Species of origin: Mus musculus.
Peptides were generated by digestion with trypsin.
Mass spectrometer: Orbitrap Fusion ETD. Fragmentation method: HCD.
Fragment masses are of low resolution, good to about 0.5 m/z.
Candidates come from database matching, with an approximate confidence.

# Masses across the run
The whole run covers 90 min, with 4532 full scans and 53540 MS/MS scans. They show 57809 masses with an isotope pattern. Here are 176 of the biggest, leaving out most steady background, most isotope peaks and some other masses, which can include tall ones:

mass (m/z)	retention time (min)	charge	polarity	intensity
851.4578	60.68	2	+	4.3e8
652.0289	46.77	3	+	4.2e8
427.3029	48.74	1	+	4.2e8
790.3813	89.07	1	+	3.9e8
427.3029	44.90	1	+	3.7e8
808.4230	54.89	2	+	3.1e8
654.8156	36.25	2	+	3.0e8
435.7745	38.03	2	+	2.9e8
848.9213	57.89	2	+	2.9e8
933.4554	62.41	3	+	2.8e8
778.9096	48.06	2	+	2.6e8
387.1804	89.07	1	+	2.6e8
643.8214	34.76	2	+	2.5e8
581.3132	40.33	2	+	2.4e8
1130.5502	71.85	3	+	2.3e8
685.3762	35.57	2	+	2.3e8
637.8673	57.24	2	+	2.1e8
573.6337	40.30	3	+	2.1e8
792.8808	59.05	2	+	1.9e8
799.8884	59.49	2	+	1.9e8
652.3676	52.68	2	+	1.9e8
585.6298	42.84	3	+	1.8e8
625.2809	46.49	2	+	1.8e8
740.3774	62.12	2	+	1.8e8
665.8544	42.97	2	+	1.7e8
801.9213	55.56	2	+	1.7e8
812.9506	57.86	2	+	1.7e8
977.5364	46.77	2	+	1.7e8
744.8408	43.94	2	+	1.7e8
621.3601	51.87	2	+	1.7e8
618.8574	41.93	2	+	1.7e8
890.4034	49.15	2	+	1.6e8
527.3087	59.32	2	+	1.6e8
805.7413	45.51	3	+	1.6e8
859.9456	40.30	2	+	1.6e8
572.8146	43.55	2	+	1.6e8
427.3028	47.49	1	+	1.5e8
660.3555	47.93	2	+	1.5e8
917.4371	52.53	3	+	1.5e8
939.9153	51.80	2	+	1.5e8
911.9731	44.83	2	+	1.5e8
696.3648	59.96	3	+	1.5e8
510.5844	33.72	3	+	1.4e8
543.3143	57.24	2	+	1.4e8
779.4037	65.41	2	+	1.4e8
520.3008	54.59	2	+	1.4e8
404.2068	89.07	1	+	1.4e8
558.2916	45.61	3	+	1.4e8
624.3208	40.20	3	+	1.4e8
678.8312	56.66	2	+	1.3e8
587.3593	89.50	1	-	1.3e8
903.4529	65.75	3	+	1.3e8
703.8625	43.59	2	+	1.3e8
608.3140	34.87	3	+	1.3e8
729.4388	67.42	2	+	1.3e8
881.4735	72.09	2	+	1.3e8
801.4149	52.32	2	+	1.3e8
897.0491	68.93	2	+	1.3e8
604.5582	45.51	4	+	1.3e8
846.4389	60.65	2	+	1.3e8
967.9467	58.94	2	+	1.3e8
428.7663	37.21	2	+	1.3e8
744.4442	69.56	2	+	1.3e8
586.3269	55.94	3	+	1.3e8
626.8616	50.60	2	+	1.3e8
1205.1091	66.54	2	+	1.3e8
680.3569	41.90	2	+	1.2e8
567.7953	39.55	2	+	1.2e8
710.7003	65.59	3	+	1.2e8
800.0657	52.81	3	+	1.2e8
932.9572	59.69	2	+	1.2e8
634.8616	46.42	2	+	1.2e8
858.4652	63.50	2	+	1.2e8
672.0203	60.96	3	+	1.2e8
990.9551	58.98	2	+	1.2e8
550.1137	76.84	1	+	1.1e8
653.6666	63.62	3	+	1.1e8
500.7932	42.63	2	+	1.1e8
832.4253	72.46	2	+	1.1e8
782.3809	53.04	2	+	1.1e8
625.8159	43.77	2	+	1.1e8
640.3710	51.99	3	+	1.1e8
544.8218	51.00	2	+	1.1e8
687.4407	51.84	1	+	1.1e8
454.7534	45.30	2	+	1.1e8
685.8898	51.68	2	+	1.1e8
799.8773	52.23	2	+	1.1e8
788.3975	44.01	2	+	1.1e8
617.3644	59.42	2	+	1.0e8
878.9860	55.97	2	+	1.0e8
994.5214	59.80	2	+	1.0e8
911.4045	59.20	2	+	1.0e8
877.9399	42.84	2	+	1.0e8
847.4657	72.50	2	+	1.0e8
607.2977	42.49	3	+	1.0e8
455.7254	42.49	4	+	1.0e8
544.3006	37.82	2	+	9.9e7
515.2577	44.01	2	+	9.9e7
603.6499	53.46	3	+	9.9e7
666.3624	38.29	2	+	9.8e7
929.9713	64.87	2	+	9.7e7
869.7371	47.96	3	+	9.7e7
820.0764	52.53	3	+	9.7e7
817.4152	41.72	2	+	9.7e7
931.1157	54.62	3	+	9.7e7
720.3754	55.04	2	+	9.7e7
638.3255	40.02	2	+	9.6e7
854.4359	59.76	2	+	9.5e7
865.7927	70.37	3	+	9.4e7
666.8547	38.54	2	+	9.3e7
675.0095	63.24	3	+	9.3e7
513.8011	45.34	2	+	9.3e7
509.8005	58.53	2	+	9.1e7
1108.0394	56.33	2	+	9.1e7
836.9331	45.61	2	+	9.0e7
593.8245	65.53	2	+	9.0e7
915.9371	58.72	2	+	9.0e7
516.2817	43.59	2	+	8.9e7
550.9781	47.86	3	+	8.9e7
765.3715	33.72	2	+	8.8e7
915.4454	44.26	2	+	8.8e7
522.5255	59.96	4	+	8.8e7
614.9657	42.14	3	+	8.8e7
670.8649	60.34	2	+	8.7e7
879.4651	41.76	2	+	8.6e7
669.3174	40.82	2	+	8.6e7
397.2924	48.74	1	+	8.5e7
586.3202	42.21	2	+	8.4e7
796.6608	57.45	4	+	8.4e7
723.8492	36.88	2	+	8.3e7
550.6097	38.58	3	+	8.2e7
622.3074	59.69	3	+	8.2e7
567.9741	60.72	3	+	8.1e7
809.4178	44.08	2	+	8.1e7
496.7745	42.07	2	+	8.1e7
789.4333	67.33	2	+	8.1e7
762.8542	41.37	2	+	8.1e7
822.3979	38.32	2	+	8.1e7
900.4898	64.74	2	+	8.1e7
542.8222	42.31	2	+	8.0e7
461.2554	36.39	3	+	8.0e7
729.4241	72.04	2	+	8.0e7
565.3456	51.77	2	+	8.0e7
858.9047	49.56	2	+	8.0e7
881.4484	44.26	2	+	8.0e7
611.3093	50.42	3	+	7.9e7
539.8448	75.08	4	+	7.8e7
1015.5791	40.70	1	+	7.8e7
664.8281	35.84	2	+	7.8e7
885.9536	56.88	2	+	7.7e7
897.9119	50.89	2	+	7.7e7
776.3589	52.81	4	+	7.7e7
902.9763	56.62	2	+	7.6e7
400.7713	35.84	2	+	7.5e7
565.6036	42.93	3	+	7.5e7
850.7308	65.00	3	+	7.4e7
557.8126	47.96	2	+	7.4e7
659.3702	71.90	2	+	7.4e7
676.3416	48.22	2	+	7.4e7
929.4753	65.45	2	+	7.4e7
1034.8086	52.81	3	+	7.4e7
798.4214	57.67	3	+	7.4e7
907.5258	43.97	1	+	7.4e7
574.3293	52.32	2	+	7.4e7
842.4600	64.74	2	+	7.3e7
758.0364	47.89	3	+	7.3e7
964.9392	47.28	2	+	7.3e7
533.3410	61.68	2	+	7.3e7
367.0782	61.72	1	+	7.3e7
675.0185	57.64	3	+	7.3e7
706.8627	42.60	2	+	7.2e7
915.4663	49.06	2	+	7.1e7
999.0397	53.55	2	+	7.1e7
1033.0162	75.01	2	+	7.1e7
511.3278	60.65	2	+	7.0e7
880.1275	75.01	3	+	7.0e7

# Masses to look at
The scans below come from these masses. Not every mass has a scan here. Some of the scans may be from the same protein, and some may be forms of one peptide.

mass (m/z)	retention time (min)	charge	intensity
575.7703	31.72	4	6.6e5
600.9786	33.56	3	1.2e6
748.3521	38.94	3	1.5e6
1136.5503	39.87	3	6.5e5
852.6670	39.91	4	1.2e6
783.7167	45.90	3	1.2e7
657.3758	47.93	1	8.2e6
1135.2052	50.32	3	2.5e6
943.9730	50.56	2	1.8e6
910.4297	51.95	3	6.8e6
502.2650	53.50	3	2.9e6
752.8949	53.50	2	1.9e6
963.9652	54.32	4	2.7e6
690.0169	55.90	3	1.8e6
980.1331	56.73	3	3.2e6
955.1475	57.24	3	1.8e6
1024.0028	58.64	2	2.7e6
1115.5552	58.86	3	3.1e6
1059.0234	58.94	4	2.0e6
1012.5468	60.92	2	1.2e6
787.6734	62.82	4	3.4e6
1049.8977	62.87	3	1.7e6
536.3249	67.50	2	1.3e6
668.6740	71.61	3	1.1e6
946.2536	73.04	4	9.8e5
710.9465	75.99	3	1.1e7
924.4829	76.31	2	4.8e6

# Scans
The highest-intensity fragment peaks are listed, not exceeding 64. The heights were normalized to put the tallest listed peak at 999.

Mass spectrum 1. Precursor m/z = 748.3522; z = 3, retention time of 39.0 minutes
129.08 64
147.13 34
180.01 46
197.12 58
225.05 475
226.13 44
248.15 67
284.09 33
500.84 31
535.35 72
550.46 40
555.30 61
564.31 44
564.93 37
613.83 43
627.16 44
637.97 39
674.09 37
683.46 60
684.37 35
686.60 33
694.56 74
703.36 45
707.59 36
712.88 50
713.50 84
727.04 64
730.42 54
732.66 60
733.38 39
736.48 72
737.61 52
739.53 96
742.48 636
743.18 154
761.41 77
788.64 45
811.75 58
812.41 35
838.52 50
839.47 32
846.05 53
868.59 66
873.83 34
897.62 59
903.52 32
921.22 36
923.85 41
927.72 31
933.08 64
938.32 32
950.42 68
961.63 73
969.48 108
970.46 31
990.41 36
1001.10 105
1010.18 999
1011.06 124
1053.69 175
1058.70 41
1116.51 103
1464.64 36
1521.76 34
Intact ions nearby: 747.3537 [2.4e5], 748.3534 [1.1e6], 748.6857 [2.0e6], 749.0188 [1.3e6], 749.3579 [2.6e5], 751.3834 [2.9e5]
Interpretation: HSPGEITGPGGHFMTSDSSLTK
P(correct): 99%
From: Microtubule-associated protein 1A (Map1a, Q9QYR6)
Explained peaks: 129.08 = y_1-18 | 147.13 = y_1 | 197.12 = a_2 | 225.05 = b_2 | 248.15 = y_2 | 535.35 = y_5 | 555.30 = b_12-18(2+) | 564.31 = b_12(2+) | 637.97 = b_13(2+) | 703.36 = b_14(2+) | 742.48 = p-18(3+) | 838.52 = y_8 | 839.47 = y_8 isotope | 868.59 = y_17(2+) | 961.63 = y_19(2+) | 969.48 = y_9 | 970.46 = y_9 isotope | 990.41 = b_11 | 1001.10 = y_20-18(2+) | 1010.18 = y_20(2+) | 1053.69 = y_21(2+) | 1116.51 = y_10 | 1464.64 = y_14 | 1521.76 = y_15

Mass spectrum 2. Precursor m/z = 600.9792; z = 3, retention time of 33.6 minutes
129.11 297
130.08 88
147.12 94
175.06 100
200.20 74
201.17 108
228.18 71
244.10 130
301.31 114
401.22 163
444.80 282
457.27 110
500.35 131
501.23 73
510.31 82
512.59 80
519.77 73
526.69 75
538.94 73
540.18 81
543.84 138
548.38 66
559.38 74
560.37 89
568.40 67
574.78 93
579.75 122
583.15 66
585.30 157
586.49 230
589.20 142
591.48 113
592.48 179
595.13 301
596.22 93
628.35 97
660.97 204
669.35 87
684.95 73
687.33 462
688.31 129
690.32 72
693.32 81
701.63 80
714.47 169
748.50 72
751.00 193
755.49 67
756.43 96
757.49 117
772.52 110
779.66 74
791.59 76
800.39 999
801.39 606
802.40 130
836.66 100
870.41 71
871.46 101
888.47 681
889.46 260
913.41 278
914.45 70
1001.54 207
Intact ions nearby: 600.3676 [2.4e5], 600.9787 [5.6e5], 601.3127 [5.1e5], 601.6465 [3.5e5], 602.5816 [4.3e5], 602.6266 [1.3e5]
Interpretation: [Carbamyl]-SSRPDTLLSSEQRPGK
P(correct): 65%
From: Microtubule-associated protein 1A (Map1a, Q9QYR6), if the peptide is right
Explained peaks: 129.11 = y_1-18 | 147.12 = y_1 | 200.20 = b_2-18 | 301.31 = y_3 | 444.80 = y_8(2+) | 457.27 = y_4 | 585.30 = y_5 | 595.13 = p-18(3+) | 669.35 = b_6-18 | 687.33 = b_6 | 688.31 = b_6 isotope | 714.47 = y_6 or y_13(2+) | 751.00 = b_13(2+) | 800.39 = b_7 | 801.39 = y_7 | 802.40 = y_7 isotope | 870.41 = y_8-18 | 871.46 = y_8-17 | 888.47 = y_8 | 889.46 = y_8 isotope | 913.41 = b_8 | 914.45 = b_8 isotope | 1001.54 = y_9

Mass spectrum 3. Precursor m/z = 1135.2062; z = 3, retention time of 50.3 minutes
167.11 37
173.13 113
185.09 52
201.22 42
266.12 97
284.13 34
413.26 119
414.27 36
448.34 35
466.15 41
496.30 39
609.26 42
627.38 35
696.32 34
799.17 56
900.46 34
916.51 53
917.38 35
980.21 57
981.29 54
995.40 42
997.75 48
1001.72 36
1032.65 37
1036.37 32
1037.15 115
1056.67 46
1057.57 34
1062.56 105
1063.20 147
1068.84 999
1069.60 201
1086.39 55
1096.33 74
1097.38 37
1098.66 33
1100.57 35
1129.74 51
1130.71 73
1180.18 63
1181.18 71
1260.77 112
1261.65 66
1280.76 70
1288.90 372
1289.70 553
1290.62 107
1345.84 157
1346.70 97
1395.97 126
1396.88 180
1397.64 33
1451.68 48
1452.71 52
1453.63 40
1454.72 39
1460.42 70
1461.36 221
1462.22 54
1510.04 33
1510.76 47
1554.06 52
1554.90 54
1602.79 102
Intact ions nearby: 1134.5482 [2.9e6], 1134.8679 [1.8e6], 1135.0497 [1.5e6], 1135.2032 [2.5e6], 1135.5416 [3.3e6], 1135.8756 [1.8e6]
Interpretation: SLPSVETLGC[Carbamidomethyl]TSVIC[Carbamidomethyl]SDKTGTLTTNQMSVC[Carbamidomethyl]R via the M+1 peak
P(correct): 40%
Next best: SLPSVETLGC[Carbamidomethyl]TSVIC[Carbamidomethyl]SDKTGTLTTN[Deamidated]QMSVC[Carbamidomethyl]R (prob. 10%); SLPSVETLGC[Carbamidomethyl]TSVIC[Carbamidomethyl]SDKTGTLTTNQ[Deamidated]MSVC[Carbamidomethyl]R (prob. 10%)
From: Sarcoplasmic/endoplasmic reticulum calcium ATPase 2 (Atp2a2, O55143) (or a close relative), if the peptide is right
Explained peaks, taking the likeliest candidate: 173.13 = a_2 | 201.22 = b_2 | 696.32 = b_7-18 | 980.21 = y_17(2+) | 995.40 = y_8 | 1062.56 = y_29-18(3+) or y_29-17(3+) | 1096.33 = y_9 | 1097.38 = y_9 isotope | 1129.74 = y_20(2+) | 1180.18 = y_21(2+) | 1288.90 = y_23(2+) | 1395.97 = y_25(2+) | 1460.42 = y_26(2+) | 1510.04 = y_27(2+)

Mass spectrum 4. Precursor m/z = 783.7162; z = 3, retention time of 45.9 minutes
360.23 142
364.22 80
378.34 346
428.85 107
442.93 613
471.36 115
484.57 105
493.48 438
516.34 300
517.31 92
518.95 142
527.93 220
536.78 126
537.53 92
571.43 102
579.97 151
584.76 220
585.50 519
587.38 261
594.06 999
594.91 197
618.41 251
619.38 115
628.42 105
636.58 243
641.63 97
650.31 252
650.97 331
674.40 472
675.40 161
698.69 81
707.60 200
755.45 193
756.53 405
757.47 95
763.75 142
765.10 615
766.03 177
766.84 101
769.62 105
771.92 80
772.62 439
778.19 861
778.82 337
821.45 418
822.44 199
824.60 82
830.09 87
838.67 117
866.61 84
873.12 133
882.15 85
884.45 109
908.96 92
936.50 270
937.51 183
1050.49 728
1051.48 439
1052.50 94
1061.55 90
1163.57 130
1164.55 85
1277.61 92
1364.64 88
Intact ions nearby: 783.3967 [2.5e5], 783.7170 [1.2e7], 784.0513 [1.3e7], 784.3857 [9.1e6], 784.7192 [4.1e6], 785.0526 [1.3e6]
Interpretation: [Carbamyl]-RLTGFHETSNINDFSAGVANR
P(correct): 75%
From: Glutamine synthetase (Glul, P15105), if the peptide is right
Explained peaks: 360.23 = y_3 | 378.34 = b_6(2+) | 442.93 = b_7(2+) | 471.36 = b_4 | 493.48 = b_8(2+) | 516.34 = y_5 | 517.31 = y_5 isotope | 536.78 = b_9(2+) | 587.38 = y_6 | 594.06 = b_10(2+) | 618.41 = b_5 | 619.38 = b_5 isotope | 650.31 = b_11(2+) | 674.40 = y_7 | 675.40 = y_7 isotope | 707.60 = b_12(2+) | 755.45 = b_6 | 765.10 = b_13(2+) | 821.45 = y_8 | 822.44 = y_8 isotope | 838.67 = b_14(2+) | 866.61 = y_16(2+) | 873.12 = b_15-18(2+) | 882.15 = b_15(2+) | 884.45 = b_7 | 936.50 = y_9 | 937.51 = y_9 isotope | 1050.49 = y_10 | 1051.48 = y_10 isotope | 1163.57 = y_11 | 1164.55 = y_11 isotope | 1277.61 = y_12 | 1364.64 = y_13

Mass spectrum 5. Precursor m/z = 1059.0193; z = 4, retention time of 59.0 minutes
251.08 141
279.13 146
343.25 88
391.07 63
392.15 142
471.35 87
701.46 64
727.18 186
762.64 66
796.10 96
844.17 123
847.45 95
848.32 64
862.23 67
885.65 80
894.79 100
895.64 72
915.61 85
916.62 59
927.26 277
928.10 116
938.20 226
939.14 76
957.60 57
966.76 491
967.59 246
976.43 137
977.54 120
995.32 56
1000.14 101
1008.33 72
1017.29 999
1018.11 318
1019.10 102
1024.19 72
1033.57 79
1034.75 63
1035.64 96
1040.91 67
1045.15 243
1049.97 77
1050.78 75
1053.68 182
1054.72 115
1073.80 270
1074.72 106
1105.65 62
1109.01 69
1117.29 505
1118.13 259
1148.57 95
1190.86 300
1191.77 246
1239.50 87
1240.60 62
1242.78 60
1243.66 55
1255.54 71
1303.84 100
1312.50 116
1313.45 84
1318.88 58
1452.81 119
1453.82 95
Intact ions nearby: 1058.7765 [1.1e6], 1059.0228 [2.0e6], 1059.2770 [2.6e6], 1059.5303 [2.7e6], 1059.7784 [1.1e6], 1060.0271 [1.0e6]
Interpretation: MFILDKVEGDTC[Carbamidomethyl]SLN[Deamidated]EFSITGSTYAPIGEVQKDDKPVK
P(correct): 60%
Next best: MFILDKVEGDTC[Carbamidomethyl]SLNEFSITGSTYAPIGEVQKDDKPVK via the M+1 peak (prob. 10%); MFILDKVEGDTC[Carbamidomethyl]SLNEFSITGSTYAPIGEVQ[Deamidated]KDDKPVK (prob. 10%)
From: Sarcoplasmic/endoplasmic reticulum calcium ATPase 2 (Atp2a2, O55143), if the peptide is right
Explained peaks, taking the likeliest candidate: 251.08 = a_2 | 279.13 = b_2 | 343.25 = y_3 | 392.15 = b_3 | 471.35 = y_4 | 701.46 = y_6 | 727.18 = y_13(2+) | 762.64 = y_14(2+) | 844.17 = y_15(2+) | 847.45 = b_7 | 848.32 = b_7 isotope | 894.79 = y_16(2+) | 927.26 = b_16(2+) | 938.20 = y_17(2+) | 957.60 = y_8 | 966.76 = y_18(2+) | 976.43 = b_8 | 1017.29 = y_19(2+) | 1033.57 = b_9 | 1034.75 = b_9 isotope | 1073.80 = y_20(2+) | 1117.29 = y_21(2+) | 1148.57 = b_10 | 1190.86 = y_22(2+) | 1242.78 = y_11 | 1243.66 = y_11 isotope | 1303.84 = y_24-18(2+) | 1312.50 = y_24(2+) | 1452.81 = y_13 | 1453.82 = y_13 isotope

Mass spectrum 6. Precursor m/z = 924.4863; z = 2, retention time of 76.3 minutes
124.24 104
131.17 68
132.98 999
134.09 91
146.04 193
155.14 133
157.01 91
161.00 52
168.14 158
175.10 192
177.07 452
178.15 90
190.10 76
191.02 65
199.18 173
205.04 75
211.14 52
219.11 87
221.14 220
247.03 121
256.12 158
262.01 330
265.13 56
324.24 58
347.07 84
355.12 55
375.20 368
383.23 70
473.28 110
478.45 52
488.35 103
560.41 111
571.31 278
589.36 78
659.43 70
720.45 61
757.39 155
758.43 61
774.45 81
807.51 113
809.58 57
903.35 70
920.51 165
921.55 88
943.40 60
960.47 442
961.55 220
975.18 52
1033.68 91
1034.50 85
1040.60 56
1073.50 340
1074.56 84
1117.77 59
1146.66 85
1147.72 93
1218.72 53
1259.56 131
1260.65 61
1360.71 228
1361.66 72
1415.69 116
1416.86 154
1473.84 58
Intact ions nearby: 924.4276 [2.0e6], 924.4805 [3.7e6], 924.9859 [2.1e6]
Interpretation: [Carbamyl]-FALITWIGEDVSGLQR
P(correct): 85%
From: Coactosin-like protein (Cotl1, Q9CQI6)
Explained peaks: 157.01 = y_1-18 | 175.10 = y_1 | 262.01 = b_2 | 347.07 = a_3 | 375.20 = b_3 | 473.28 = y_4 | 488.35 = b_4 | 560.41 = y_5 | 571.31 = b_5-18 | 589.36 = b_5 | 659.43 = y_6 | 757.39 = b_6-18 or y_7-17 | 774.45 = y_7 | 903.35 = y_8 | 943.40 = y_9-17 | 960.47 = y_9 | 961.55 = y_9 isotope | 1073.50 = y_10 | 1074.56 = b_9 | 1259.56 = y_11 | 1360.71 = y_12 | 1361.66 = y_12 isotope | 1473.84 = y_13

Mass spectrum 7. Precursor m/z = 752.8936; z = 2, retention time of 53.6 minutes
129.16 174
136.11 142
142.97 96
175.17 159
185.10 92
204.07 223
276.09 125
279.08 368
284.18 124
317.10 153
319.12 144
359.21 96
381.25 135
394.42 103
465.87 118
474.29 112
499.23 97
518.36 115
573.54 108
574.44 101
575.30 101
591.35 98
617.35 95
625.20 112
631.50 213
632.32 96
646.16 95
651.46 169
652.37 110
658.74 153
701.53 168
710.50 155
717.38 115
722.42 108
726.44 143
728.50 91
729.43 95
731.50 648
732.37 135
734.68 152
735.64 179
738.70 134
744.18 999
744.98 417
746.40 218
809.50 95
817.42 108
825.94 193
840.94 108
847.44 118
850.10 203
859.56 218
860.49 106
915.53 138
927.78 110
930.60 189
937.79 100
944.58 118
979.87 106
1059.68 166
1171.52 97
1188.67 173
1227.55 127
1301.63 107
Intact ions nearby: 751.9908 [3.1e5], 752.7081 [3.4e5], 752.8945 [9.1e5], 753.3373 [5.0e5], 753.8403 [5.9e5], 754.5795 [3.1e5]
Interpretation: [Carbamyl]-C[Carbamidomethyl]IEEAIDKLSKR
P(correct): 90%
From: Glutamine synthetase (Glul, P15105)
Explained peaks: 175.17 = y_1 | 204.07 = b_1 | 317.10 = b_2 | 465.87 = y_8(2+) | 631.50 = y_5 | 632.32 = y_5 isotope | 646.16 = b_5 | 651.46 = y_11(2+) | 728.50 = y_6-18 | 729.43 = y_6-17 | 744.18 = p-18(2+) | 746.40 = y_6 | 859.56 = y_7 | 860.49 = y_7 isotope | 930.60 = y_8 | 1059.68 = y_9 | 1188.67 = y_10 | 1301.63 = y_11

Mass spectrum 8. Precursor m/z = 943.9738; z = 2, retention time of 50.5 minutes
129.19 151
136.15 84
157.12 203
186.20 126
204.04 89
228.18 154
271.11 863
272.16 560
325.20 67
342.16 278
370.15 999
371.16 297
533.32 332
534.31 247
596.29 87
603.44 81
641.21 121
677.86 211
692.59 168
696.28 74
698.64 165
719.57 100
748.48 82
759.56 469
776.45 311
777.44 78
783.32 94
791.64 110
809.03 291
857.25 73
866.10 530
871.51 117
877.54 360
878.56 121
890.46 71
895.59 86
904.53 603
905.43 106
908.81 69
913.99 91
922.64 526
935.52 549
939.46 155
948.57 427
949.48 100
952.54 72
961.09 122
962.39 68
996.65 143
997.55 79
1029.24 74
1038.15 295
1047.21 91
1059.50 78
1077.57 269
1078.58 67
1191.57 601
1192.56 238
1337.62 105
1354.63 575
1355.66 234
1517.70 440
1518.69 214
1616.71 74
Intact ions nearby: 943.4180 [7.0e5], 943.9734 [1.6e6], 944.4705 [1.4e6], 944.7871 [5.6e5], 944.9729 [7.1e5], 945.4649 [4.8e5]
Interpretation: [Carbamyl]-INVYYNEATGGKYVPR
P(correct): 90%
From: Tubulin beta-4B chain (Tubb4b, P68372)
Explained peaks: 129.19 = a_1 | 136.15 = imm Y | 157.12 = b_1 | 271.11 = b_2 | 342.16 = a_3 | 370.15 = b_3 | 533.32 = b_4 | 534.31 = y_4 | 596.29 = y_11(2+) | 696.28 = b_5 | 719.57 = y_6 | 759.56 = y_13(2+) | 776.45 = y_7 | 777.44 = y_7 isotope | 809.03 = y_14(2+) | 866.10 = y_15(2+) | 877.54 = y_8 | 878.56 = y_8 isotope | 939.46 = b_7 | 948.57 = y_9 | 949.48 = y_9 isotope | 1059.50 = y_10-18 | 1077.57 = y_10 | 1078.58 = y_10 isotope | 1191.57 = y_11 | 1192.56 = y_11 isotope | 1337.62 = y_12-17 | 1354.63 = y_12 | 1355.66 = y_12 isotope | 1517.70 = y_13 | 1518.69 = y_13 isotope | 1616.71 = y_14

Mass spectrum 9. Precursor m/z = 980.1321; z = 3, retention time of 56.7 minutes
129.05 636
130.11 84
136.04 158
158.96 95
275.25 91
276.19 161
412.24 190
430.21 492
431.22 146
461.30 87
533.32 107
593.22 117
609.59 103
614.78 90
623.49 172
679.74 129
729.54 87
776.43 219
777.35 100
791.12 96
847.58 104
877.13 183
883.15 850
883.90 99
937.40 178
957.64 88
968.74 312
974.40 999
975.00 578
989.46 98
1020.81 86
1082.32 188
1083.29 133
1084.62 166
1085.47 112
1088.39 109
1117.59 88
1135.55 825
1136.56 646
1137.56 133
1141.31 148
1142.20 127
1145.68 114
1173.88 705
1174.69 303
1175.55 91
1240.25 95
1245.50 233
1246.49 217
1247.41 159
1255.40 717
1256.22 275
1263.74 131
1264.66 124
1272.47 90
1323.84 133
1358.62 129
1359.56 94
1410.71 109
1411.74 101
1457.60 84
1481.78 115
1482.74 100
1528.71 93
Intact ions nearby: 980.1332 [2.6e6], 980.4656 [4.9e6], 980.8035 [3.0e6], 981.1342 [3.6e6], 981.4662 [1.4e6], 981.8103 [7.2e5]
Interpretation: EYHYGNNFGYIVAFKPFDGEEWKK
P(correct): 99%
From: Contactin-1 (Cntn1, P12960)
Explained peaks: 129.05 = y_1-18 | 136.04 = imm Y | 158.96 = imm W | 275.25 = y_2 | 412.24 = b_3-18 | 430.21 = b_3 | 431.22 = b_3 isotope | 461.30 = y_3 | 593.22 = b_4 | 623.49 = b_10(2+) | 679.74 = b_11(2+) | 729.54 = b_12(2+) | 776.43 = y_6 | 777.35 = y_6 isotope | 791.12 = y_13(2+) | 847.58 = y_14(2+) | 883.15 = y_22(3+) | 937.40 = y_23(3+) | 957.64 = y_16(2+) | 974.40 = p-18(3+) | 1082.32 = b_18(2+) or b_9 | 1088.39 = y_18(2+) | 1117.59 = y_9-18 | 1135.55 = y_9 | 1136.56 = y_9 isotope | 1173.88 = y_20(2+) | 1245.50 = b_10 | 1246.49 = b_10 isotope | 1255.40 = y_21(2+) | 1263.74 = y_10 | 1264.66 = y_10 isotope | 1323.84 = y_22(2+) or b_22-18(2+) | 1358.62 = b_11 | 1359.56 = b_11 isotope | 1410.71 = y_11 | 1411.74 = y_11 isotope | 1457.60 = b_12 | 1481.78 = y_12 | 1482.74 = y_12 isotope | 1528.71 = b_13

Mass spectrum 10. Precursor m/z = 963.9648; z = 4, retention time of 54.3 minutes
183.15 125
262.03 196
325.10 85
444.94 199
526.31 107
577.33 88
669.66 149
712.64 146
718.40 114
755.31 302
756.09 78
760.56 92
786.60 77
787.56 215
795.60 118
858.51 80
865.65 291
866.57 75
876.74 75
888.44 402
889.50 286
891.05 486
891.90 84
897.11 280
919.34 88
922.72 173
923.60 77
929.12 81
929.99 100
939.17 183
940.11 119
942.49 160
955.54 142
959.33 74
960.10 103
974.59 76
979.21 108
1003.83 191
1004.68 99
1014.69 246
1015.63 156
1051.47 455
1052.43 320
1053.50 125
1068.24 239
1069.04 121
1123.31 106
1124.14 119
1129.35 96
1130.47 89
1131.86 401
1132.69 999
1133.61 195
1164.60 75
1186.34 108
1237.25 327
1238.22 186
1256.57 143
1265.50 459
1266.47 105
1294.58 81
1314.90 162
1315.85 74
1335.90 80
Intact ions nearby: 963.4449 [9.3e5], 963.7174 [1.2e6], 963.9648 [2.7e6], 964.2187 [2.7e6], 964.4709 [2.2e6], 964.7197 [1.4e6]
Interpretation: RYGHGVSEEDKGFGPIFEEQPINTIYPEESLEGK via the M+1 peak
P(correct): 45%
Next best: RYGHGVSEEDKGFGPIFEEQPIN[Deamidated]TIYPEESLEGK (prob. 20%); RYGHGVSEEDKGFGPIFEEQ[Deamidated]PINTIYPEESLEGK (prob. 15%)
From: Contactin-1 (Cntn1, P12960), if the peptide is right
Explained peaks, taking the likeliest candidate: 444.94 = y_8(2+) | 526.31 = y_9(2+) | 669.66 = b_18(3+) | 712.64 = b_19(3+) | 755.31 = b_20(3+) | 760.56 = b_14(2+) | 787.56 = b_21(3+) | 795.60 = y_14(2+) | 865.65 = b_16(2+) | 888.44 = y_8 | 889.50 = y_8 isotope | 929.99 = b_17-18(2+) | 939.17 = b_17(2+) | 959.33 = p-18(4+) | 1003.83 = b_18(2+) | 1051.47 = y_9 | 1052.43 = y_9 isotope | 1068.24 = b_19(2+) | 1131.86 = b_20(2+) | 1164.60 = y_10 | 1237.25 = b_22(2+) | 1265.50 = y_11 | 1266.47 = y_11 isotope | 1294.58 = b_23(2+) | 1335.90 = b_24-18(2+)

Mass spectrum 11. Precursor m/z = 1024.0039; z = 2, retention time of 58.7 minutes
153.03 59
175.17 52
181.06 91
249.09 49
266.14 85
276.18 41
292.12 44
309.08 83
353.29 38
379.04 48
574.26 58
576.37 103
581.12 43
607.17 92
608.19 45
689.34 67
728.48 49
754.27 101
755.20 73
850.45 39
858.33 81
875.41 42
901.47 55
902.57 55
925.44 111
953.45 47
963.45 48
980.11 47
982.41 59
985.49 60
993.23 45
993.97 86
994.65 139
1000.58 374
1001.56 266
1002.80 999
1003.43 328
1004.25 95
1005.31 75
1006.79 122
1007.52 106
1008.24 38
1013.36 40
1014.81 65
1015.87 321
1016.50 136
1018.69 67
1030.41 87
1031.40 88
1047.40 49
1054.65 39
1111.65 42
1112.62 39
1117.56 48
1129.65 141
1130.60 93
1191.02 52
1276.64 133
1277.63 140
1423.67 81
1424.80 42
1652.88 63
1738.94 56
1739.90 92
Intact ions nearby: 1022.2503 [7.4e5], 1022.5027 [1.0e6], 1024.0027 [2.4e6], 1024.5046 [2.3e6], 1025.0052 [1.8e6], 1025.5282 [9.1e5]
Interpretation: [Carbamyl]-HQSGGNFFEPTLLSNVTR
P(correct): 90%
From: Succinate-semialdehyde dehydrogenase, mitochondrial (Aldh5a1, Q8BWF0)
Explained peaks: 153.03 = a_1 | 175.17 = y_1 | 181.06 = b_1 | 276.18 = y_2 | 292.12 = b_2-17 | 309.08 = b_2 | 379.04 = b_3-17 | 576.37 = y_5 | 607.17 = b_6-17 | 608.19 = b_6-17 isotope | 689.34 = y_6 | 754.27 = b_7-17 | 901.47 = b_8-17 | 925.44 = y_17-18(2+) or y_17-17(2+) | 1000.58 = y_9 | 1001.56 = y_9 isotope | 1015.87 = p-17(2+) | 1030.41 = b_9-17 | 1047.40 = b_9 | 1111.65 = y_10-18 | 1129.65 = y_10 | 1130.60 = y_10 isotope | 1276.64 = y_11 | 1423.67 = y_12 | 1424.80 = y_12 isotope | 1738.94 = y_16

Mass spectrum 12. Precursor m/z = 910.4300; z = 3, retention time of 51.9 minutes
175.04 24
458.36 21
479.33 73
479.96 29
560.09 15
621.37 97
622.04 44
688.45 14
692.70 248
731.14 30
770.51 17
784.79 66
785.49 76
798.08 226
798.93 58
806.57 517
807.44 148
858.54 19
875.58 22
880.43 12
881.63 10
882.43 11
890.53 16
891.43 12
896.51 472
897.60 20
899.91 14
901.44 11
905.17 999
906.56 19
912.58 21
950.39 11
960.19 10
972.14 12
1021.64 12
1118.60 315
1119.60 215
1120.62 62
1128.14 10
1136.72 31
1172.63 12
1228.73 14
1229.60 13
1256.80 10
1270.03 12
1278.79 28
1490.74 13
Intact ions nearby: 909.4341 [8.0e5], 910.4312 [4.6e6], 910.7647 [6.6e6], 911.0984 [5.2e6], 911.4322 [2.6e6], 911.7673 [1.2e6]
Interpretation: [Carbamyl]-GYFEDRRPSANC[Carbamidomethyl]DPYAVTEAIVR
P(correct): 25%
From: Glutamine synthetase (Glul, P15105), if the peptide is right
Explained peaks: 175.04 = y_1 | 458.36 = y_4 | 692.70 = y_18(3+) | 806.57 = b_13(2+) | 1118.60 = y_10 | 1119.60 = y_10 isotope | 1136.72 = b_19(2+)

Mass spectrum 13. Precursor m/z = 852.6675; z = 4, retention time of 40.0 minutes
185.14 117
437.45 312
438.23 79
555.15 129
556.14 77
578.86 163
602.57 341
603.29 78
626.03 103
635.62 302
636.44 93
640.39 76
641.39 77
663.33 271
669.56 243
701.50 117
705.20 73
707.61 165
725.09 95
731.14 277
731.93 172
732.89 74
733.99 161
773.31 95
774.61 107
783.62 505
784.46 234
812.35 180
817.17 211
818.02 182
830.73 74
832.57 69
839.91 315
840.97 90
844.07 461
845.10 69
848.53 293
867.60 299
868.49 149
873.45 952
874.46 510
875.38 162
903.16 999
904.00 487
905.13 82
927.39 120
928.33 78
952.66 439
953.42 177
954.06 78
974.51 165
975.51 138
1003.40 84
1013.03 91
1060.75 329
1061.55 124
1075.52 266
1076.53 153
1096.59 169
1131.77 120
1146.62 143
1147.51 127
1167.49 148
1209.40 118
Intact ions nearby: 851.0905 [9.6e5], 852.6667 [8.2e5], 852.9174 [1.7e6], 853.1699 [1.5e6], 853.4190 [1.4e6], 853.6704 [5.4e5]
Interpretation: AEDGPAKEEPKQADVPAAVTDAAATTPAAEDAATK
P(correct): 99%
From: Neuromodulin (Gap43, P06837)
Explained peaks: 437.45 = y_9(2+) | 578.86 = b_17(3+) | 602.57 = b_18(3+) | 635.62 = b_19(3+) | 705.20 = y_7 | 707.61 = b_21(3+) | 733.99 = b_14(2+) | 783.62 = b_15(2+) | 812.35 = b_25(3+) | 848.53 = p-18(4+) | 867.60 = b_17(2+) | 873.45 = y_9 | 874.46 = y_9 isotope | 903.16 = b_18(2+) | 927.39 = b_9 | 928.33 = b_9 isotope | 952.66 = b_19(2+) | 974.51 = y_10 | 1003.40 = b_20(2+) | 1060.75 = b_21(2+) | 1075.52 = y_11 | 1076.53 = y_11 isotope | 1131.77 = b_23(2+) | 1146.62 = y_12 | 1147.51 = y_12 isotope | 1167.49 = b_24(2+)

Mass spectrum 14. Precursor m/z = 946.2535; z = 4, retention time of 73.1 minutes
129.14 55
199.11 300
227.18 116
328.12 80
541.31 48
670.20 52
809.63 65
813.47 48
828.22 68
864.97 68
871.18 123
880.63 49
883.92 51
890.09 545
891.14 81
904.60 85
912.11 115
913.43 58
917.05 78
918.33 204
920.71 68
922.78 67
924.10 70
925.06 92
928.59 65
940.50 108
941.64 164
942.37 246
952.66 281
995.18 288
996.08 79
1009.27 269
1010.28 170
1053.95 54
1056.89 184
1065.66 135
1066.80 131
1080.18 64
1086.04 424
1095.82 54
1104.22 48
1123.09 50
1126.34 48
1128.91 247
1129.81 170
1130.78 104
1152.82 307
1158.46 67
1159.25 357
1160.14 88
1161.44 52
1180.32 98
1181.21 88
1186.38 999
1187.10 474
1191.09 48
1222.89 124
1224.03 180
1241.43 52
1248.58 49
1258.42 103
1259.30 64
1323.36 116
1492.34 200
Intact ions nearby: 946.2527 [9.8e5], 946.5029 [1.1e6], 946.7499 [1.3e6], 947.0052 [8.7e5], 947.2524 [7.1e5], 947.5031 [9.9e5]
Interpretation: IITAESGKPLKEAQGEILYSALFLEWFSEEARR
P(correct): 99%
From: Succinate-semialdehyde dehydrogenase, mitochondrial (Aldh5a1, Q8BWF0)
Explained peaks: 199.11 = a_2 | 227.18 = b_2 | 328.12 = b_3 | 670.20 = b_13(2+) | 871.18 = y_14(2+) | 880.63 = b_9-17 | 925.06 = y_23(3+) | 940.50 = b_18(2+) | 952.66 = y_15(2+) | 995.18 = y_25(3+) | 1009.27 = y_16(2+) | 1086.04 = y_28(3+) | 1128.91 = y_29(3+) | 1158.46 = y_19(2+) | 1186.38 = y_31(3+) | 1222.89 = y_20(2+) | 1224.03 = y_32(3+) | 1258.42 = y_21(2+)

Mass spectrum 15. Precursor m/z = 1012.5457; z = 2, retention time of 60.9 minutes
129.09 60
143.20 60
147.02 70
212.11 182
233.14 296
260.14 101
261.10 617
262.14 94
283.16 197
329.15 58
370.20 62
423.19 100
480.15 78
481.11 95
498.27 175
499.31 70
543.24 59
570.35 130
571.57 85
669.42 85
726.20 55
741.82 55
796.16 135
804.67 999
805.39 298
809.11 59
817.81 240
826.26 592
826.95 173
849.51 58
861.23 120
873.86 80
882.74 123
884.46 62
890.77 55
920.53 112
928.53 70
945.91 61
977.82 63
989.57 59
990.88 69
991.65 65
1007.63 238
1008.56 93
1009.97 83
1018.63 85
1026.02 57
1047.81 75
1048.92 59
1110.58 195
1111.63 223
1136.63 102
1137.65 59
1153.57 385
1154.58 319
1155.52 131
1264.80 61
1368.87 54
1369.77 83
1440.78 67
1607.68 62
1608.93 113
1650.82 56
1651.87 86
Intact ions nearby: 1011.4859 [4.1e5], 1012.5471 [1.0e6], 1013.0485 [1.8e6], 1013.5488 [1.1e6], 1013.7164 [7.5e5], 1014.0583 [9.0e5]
Interpretation: FLIPNASQPESK[Carbamyl]VFYLK
P(correct): 75%
From: 14-3-3 protein zeta/delta (Ywhaz, P63101), if the peptide is right
Explained peaks: 129.09 = y_1-18 | 147.02 = y_1 | 233.14 = a_2 | 260.14 = y_2 | 261.10 = b_2 | 423.19 = y_3 | 570.35 = y_4 | 669.42 = y_5 | 726.20 = b_7-17 | 826.26 = y_14(2+) | 882.74 = y_15(2+) or b_15(2+) | 1136.63 = y_9-17 | 1137.65 = y_9-17 isotope | 1153.57 = y_9 | 1154.58 = y_9 isotope | 1650.82 = y_14

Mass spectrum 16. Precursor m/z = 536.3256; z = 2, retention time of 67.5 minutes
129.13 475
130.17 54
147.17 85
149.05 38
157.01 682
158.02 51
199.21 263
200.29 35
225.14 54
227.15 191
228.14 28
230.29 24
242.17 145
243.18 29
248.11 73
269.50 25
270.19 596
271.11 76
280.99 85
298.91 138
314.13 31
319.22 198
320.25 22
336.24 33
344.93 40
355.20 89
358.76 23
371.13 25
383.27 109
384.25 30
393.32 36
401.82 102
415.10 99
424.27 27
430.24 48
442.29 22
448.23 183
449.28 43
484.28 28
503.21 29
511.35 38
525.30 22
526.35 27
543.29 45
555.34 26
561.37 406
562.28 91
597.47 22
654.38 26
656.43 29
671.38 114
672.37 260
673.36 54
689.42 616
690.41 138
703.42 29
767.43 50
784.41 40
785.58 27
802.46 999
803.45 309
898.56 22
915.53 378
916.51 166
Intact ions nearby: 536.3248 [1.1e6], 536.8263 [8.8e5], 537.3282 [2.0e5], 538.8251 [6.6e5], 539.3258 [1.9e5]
Interpretation: [Carbamyl]-LLLQLEATK
P(correct): 85%
From: Dynactin subunit 2 (Dctn2, Q99KJ8)
Explained peaks: 129.13 = a_1 | 147.17 = y_1 | 157.01 = b_1 | 242.17 = a_2 | 248.11 = y_2 | 270.19 = b_2 | 319.22 = y_3 | 355.20 = a_3 | 383.27 = b_3 | 384.25 = b_3 isotope | 401.82 = y_7(2+) | 430.24 = y_4-18 | 448.23 = y_4 | 449.28 = y_4 isotope | 511.35 = b_4 | 543.29 = y_5-18 | 561.37 = y_5 | 562.28 = y_5 isotope | 671.38 = y_6-18 | 672.37 = y_6-17 | 673.36 = y_6-17 isotope | 689.42 = y_6 | 690.41 = y_6 isotope | 784.41 = y_7-18 | 802.46 = y_7 | 803.45 = y_7 isotope | 898.56 = y_8-17 | 915.53 = y_8 | 916.51 = y_8 isotope

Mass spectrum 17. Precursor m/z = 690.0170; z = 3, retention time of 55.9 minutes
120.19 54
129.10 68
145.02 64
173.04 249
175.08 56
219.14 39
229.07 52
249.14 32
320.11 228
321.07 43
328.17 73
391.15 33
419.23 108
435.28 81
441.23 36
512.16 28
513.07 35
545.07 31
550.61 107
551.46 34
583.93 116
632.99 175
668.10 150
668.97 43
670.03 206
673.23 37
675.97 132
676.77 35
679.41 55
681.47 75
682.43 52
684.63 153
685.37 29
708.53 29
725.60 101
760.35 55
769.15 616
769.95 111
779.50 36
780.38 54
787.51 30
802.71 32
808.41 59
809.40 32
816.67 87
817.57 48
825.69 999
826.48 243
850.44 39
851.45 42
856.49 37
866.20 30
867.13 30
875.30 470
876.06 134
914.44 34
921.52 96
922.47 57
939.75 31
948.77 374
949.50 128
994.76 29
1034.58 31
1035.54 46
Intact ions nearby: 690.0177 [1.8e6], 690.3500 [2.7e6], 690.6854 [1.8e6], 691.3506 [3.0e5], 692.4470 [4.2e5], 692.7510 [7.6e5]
Interpretation: [Carbamyl]-EFVISDRKELEEDFIR
P(correct): 90%
From: Coactosin-like protein (Cotl1, Q9CQI6)
Explained peaks: 120.19 = imm F | 173.04 = b_1 | 175.08 = y_1 | 320.11 = b_2 | 391.15 = a_3 | 419.23 = b_3 | 435.28 = y_3 | 550.61 = y_13(3+) | 583.93 = y_14(3+) | 632.99 = y_15(3+) | 668.10 = y_10(2+) | 679.41 = y_5 | 725.60 = y_11(2+) | 769.15 = y_12(2+) | 808.41 = y_6 | 809.40 = y_6 isotope | 825.69 = y_13(2+) | 875.30 = y_14(2+) | 921.52 = y_7 | 922.47 = y_7 isotope | 948.77 = y_15(2+)

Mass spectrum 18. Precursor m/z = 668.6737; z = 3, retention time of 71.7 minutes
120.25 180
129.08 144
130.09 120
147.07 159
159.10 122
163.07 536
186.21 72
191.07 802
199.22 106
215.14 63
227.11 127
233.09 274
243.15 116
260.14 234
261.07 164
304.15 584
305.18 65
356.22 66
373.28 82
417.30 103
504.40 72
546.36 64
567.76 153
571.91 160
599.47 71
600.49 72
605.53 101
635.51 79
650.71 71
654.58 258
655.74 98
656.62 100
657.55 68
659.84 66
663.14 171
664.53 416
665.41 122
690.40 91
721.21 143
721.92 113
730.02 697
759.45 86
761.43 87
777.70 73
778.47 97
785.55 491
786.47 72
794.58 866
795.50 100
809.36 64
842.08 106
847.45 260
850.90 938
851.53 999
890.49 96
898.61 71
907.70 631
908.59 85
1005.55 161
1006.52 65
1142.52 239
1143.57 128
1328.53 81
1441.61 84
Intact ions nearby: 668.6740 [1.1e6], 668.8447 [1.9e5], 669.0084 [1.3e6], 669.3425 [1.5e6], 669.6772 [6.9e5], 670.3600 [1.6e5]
Interpretation: [Carbamyl]-FLLEMGKHDEAWMILK
P(correct): 90%
From: Synaptic vesicle glycoprotein 2B (Sv2b, Q8BG39)
Explained peaks: 129.08 = y_1-18 | 147.07 = y_1 | 159.10 = imm W | 163.07 = a_1 | 191.07 = b_1 | 243.15 = y_2-17 | 260.14 = y_2 | 304.15 = b_2 | 356.22 = y_3-17 | 373.28 = y_3 | 417.30 = b_3 | 504.40 = y_4 | 546.36 = b_4 | 567.76 = y_14(3+) | 571.91 = y_9(2+) | 605.53 = y_15(3+) | 664.53 = y_11(2+) | 690.40 = y_5 | 730.02 = y_12(2+) | 761.43 = y_6 | 785.55 = y_13-18(2+) | 794.58 = y_13(2+) | 842.08 = y_14-18(2+) | 850.90 = y_14(2+) | 890.49 = y_7 | 898.61 = y_15-18(2+) | 907.70 = y_15(2+) | 1005.55 = y_8 | 1006.52 = y_8 isotope | 1142.52 = y_9 | 1143.57 = y_9 isotope

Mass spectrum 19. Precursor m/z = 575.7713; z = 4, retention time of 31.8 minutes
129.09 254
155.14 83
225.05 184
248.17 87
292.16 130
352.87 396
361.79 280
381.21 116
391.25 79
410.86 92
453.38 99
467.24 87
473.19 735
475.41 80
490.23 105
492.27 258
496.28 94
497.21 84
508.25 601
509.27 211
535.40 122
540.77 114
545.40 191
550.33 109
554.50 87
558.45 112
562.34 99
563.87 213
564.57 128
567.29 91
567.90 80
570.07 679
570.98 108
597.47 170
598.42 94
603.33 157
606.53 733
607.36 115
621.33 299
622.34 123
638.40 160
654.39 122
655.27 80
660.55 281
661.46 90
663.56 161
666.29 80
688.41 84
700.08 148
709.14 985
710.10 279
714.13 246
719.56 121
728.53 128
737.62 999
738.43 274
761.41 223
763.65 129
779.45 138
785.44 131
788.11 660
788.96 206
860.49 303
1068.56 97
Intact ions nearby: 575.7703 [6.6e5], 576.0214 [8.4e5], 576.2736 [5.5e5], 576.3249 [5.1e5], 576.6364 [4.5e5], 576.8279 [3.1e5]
Interpretation: unidentified

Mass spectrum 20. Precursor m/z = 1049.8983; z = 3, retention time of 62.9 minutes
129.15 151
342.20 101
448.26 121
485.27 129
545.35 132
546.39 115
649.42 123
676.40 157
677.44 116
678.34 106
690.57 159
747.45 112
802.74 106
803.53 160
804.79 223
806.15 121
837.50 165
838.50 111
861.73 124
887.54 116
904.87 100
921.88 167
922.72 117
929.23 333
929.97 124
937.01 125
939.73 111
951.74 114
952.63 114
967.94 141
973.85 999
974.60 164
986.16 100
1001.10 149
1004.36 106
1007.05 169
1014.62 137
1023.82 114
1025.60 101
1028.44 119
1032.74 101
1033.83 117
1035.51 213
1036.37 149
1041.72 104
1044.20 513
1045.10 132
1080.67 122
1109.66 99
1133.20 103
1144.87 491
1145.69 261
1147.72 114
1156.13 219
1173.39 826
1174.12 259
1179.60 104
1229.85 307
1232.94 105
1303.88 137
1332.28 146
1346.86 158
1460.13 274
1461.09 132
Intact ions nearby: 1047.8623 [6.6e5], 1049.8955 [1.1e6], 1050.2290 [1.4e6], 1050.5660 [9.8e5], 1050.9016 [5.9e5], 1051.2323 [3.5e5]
Interpretation: KTPESFLGPNAALVDLDSLVSRPGPTPPGSK
P(correct): 90%
From: Epsin-1 (Epn1, Q80VP1)
Explained peaks: 129.15 = y_1-18 | 485.27 = y_5 | 690.57 = b_6 or y_14(2+) | 803.53 = b_7 | 804.79 = y_16(2+) | 837.50 = y_9 | 838.50 = y_9 isotope | 973.85 = y_29(3+) | 1025.60 = b_20-18(2+) | 1044.20 = p-18(3+) | 1080.67 = y_11 | 1144.87 = y_23(2+) | 1156.13 = b_22(2+) | 1173.39 = y_24(2+) | 1179.60 = y_12 | 1229.85 = y_25(2+) | 1332.28 = b_26(2+) | 1346.86 = y_27(2+) | 1460.13 = y_29(2+)

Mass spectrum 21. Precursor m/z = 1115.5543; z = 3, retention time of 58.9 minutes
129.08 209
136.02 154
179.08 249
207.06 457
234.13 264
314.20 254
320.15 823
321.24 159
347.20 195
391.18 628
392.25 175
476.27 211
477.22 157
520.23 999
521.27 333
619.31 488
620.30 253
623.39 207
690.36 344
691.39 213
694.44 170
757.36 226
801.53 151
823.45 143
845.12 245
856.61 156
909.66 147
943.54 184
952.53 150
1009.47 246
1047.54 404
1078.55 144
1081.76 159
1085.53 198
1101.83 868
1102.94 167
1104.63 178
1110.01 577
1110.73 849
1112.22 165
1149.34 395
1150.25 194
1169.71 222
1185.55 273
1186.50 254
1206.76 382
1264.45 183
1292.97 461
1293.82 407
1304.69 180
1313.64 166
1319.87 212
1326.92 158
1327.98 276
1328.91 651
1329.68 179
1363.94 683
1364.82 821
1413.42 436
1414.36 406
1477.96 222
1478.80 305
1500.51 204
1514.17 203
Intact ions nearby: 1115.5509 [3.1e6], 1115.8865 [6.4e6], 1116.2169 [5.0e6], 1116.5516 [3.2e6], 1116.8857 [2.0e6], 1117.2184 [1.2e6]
Interpretation: [Carbamyl]-YLAEVAAGDDKKGIVDQSQQAYQEAFEISK
P(correct): 90%
From: 14-3-3 protein zeta/delta (Ywhaz, P63101)
Explained peaks: 129.08 = y_1-18 | 136.02 = imm Y | 179.08 = a_1 | 207.06 = b_1 | 234.13 = y_2 | 320.15 = b_2 | 347.20 = y_3 | 391.18 = b_3 | 392.25 = b_3 isotope | 476.27 = y_4 | 520.23 = b_4 | 521.27 = b_4 isotope | 619.31 = b_5 | 620.30 = b_5 isotope | 623.39 = y_5 | 690.36 = b_6 | 694.44 = y_6 | 823.45 = y_7 | 845.12 = b_16(2+) | 943.54 = b_18-18(2+) | 952.53 = b_18(2+) | 1009.47 = y_28(3+) | 1085.53 = y_19(2+) | 1149.34 = y_20(2+) | 1185.55 = y_10 | 1186.50 = y_10 isotope | 1206.76 = y_21(2+) | 1264.45 = y_22(2+) | 1292.97 = y_23(2+) | 1304.69 = b_12 | 1313.64 = y_11 | 1327.98 = y_24(2+) | 1363.94 = y_25(2+) | 1413.42 = y_26(2+) | 1477.96 = y_27(2+)

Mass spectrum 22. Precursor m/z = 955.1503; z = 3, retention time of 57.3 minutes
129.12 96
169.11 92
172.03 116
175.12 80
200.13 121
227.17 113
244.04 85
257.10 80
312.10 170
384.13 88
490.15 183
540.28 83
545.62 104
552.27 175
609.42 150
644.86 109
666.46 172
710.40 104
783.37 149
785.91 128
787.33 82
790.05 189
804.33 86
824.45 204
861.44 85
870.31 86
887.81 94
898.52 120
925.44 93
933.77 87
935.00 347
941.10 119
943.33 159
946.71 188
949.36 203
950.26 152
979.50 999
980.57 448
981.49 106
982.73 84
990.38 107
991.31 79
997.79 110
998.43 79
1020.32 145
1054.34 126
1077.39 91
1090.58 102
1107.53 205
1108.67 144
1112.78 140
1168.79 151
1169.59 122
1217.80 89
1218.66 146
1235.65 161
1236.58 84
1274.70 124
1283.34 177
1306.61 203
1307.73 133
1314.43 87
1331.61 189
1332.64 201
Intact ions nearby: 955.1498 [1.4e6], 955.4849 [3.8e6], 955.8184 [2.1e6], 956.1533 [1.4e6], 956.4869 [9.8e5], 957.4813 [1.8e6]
Interpretation: [Carbamyl]-QKEVNENFAIDLIAQQPVNEVEHR
P(correct): 35%
From: NADH dehydrogenase [ubiquinone] iron-sulfur protein 6, mitochondrial (Ndufs6, P52503), if the peptide is right
Explained peaks: 172.03 = b_1 | 175.12 = y_1 | 312.10 = y_2 | 540.28 = y_4 | 552.27 = b_9(2+) | 666.46 = b_11(2+) | 710.40 = y_12(2+) | 783.37 = y_6 | 824.45 = y_14(2+) | 949.36 = p-18(3+) | 979.50 = y_8 | 980.57 = y_8 isotope | 1107.53 = y_9 | 1108.67 = y_9 isotope | 1168.79 = y_20(2+) | 1235.65 = y_10 | 1236.58 = y_10 isotope | 1306.61 = y_11 | 1307.73 = y_11 isotope | 1331.61 = b_11

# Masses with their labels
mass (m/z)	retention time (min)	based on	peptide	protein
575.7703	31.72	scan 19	unassigned	-
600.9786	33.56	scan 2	[Carbamyl]-SSRPDTLLSSEQRPGK (uncertain)	Map1a, if the peptide is right
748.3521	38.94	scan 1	HSPGEITGPGGHFMTSDSSLTK	Map1a
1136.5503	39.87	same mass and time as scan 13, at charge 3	AEDGPAKEEPKQADVPAAVTDAAATTPAAEDAATK	Gap43
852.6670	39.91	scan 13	AEDGPAKEEPKQADVPAAVTDAAATTPAAEDAATK	Gap43
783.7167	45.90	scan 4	[Carbamyl]-RLTGFHETSNINDFSAGVANR (uncertain)	Glul, if the peptide is right
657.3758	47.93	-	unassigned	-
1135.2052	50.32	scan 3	SLPSVETLGC[Carbamidomethyl]TSVIC[Carbamidomethyl]SDKTGTLTTNQMSVC[Carbamidomethyl]R via the M+1 peak (only a guess)	Atp2a2 (or a close relative), if the peptide is right
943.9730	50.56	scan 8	[Carbamyl]-INVYYNEATGGKYVPR	Tubb4b
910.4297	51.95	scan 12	[Carbamyl]-GYFEDRRPSANC[Carbamidomethyl]DPYAVTEAIVR (only a guess)	Glul, if the peptide is right
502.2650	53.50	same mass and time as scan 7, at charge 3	[Carbamyl]-C[Carbamidomethyl]IEEAIDKLSKR	Glul
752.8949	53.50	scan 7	[Carbamyl]-C[Carbamidomethyl]IEEAIDKLSKR	Glul
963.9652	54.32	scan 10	RYGHGVSEEDKGFGPIFEEQPINTIYPEESLEGK via the M+1 peak (only a guess)	Cntn1, if the peptide is right
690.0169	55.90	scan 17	[Carbamyl]-EFVISDRKELEEDFIR	Cotl1
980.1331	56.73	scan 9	EYHYGNNFGYIVAFKPFDGEEWKK	Cntn1
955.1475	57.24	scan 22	[Carbamyl]-QKEVNENFAIDLIAQQPVNEVEHR (only a guess)	Ndufs6, if the peptide is right
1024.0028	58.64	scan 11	[Carbamyl]-HQSGGNFFEPTLLSNVTR	Aldh5a1
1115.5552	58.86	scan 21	[Carbamyl]-YLAEVAAGDDKKGIVDQSQQAYQEAFEISK	Ywhaz
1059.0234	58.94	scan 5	MFILDKVEGDTC[Carbamidomethyl]SLN[Deamidated]EFSITGSTYAPIGEVQKDDKPVK (uncertain)	Atp2a2, if the peptide is right
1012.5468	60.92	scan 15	FLIPNASQPESK[Carbamyl]VFYLK (uncertain)	Ywhaz, if the peptide is right
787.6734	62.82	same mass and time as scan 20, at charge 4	KTPESFLGPNAALVDLDSLVSRPGPTPPGSK	Epn1
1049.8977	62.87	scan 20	KTPESFLGPNAALVDLDSLVSRPGPTPPGSK	Epn1
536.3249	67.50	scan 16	[Carbamyl]-LLLQLEATK	Dctn2
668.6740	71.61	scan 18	[Carbamyl]-FLLEMGKHDEAWMILK	Sv2b
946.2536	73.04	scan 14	IITAESGKPLKEAQGEILYSALFLEWFSEEARR	Aldh5a1
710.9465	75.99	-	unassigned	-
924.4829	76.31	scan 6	[Carbamyl]-FALITWIGEDVSGLQR	Cotl1

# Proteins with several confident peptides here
- Scans 6 and 17: 2 peptides of Coactosin-like protein (Cotl1, Q9CQI6). These scans cover residues 76-91 and 111-126 of its 142 residues.
- Scans 11 and 14: 2 peptides of Succinate-semialdehyde dehydrogenase, mitochondrial (Aldh5a1, Q8BWF0). These scans cover residues 129-161 and 401-418 of its 523 residues.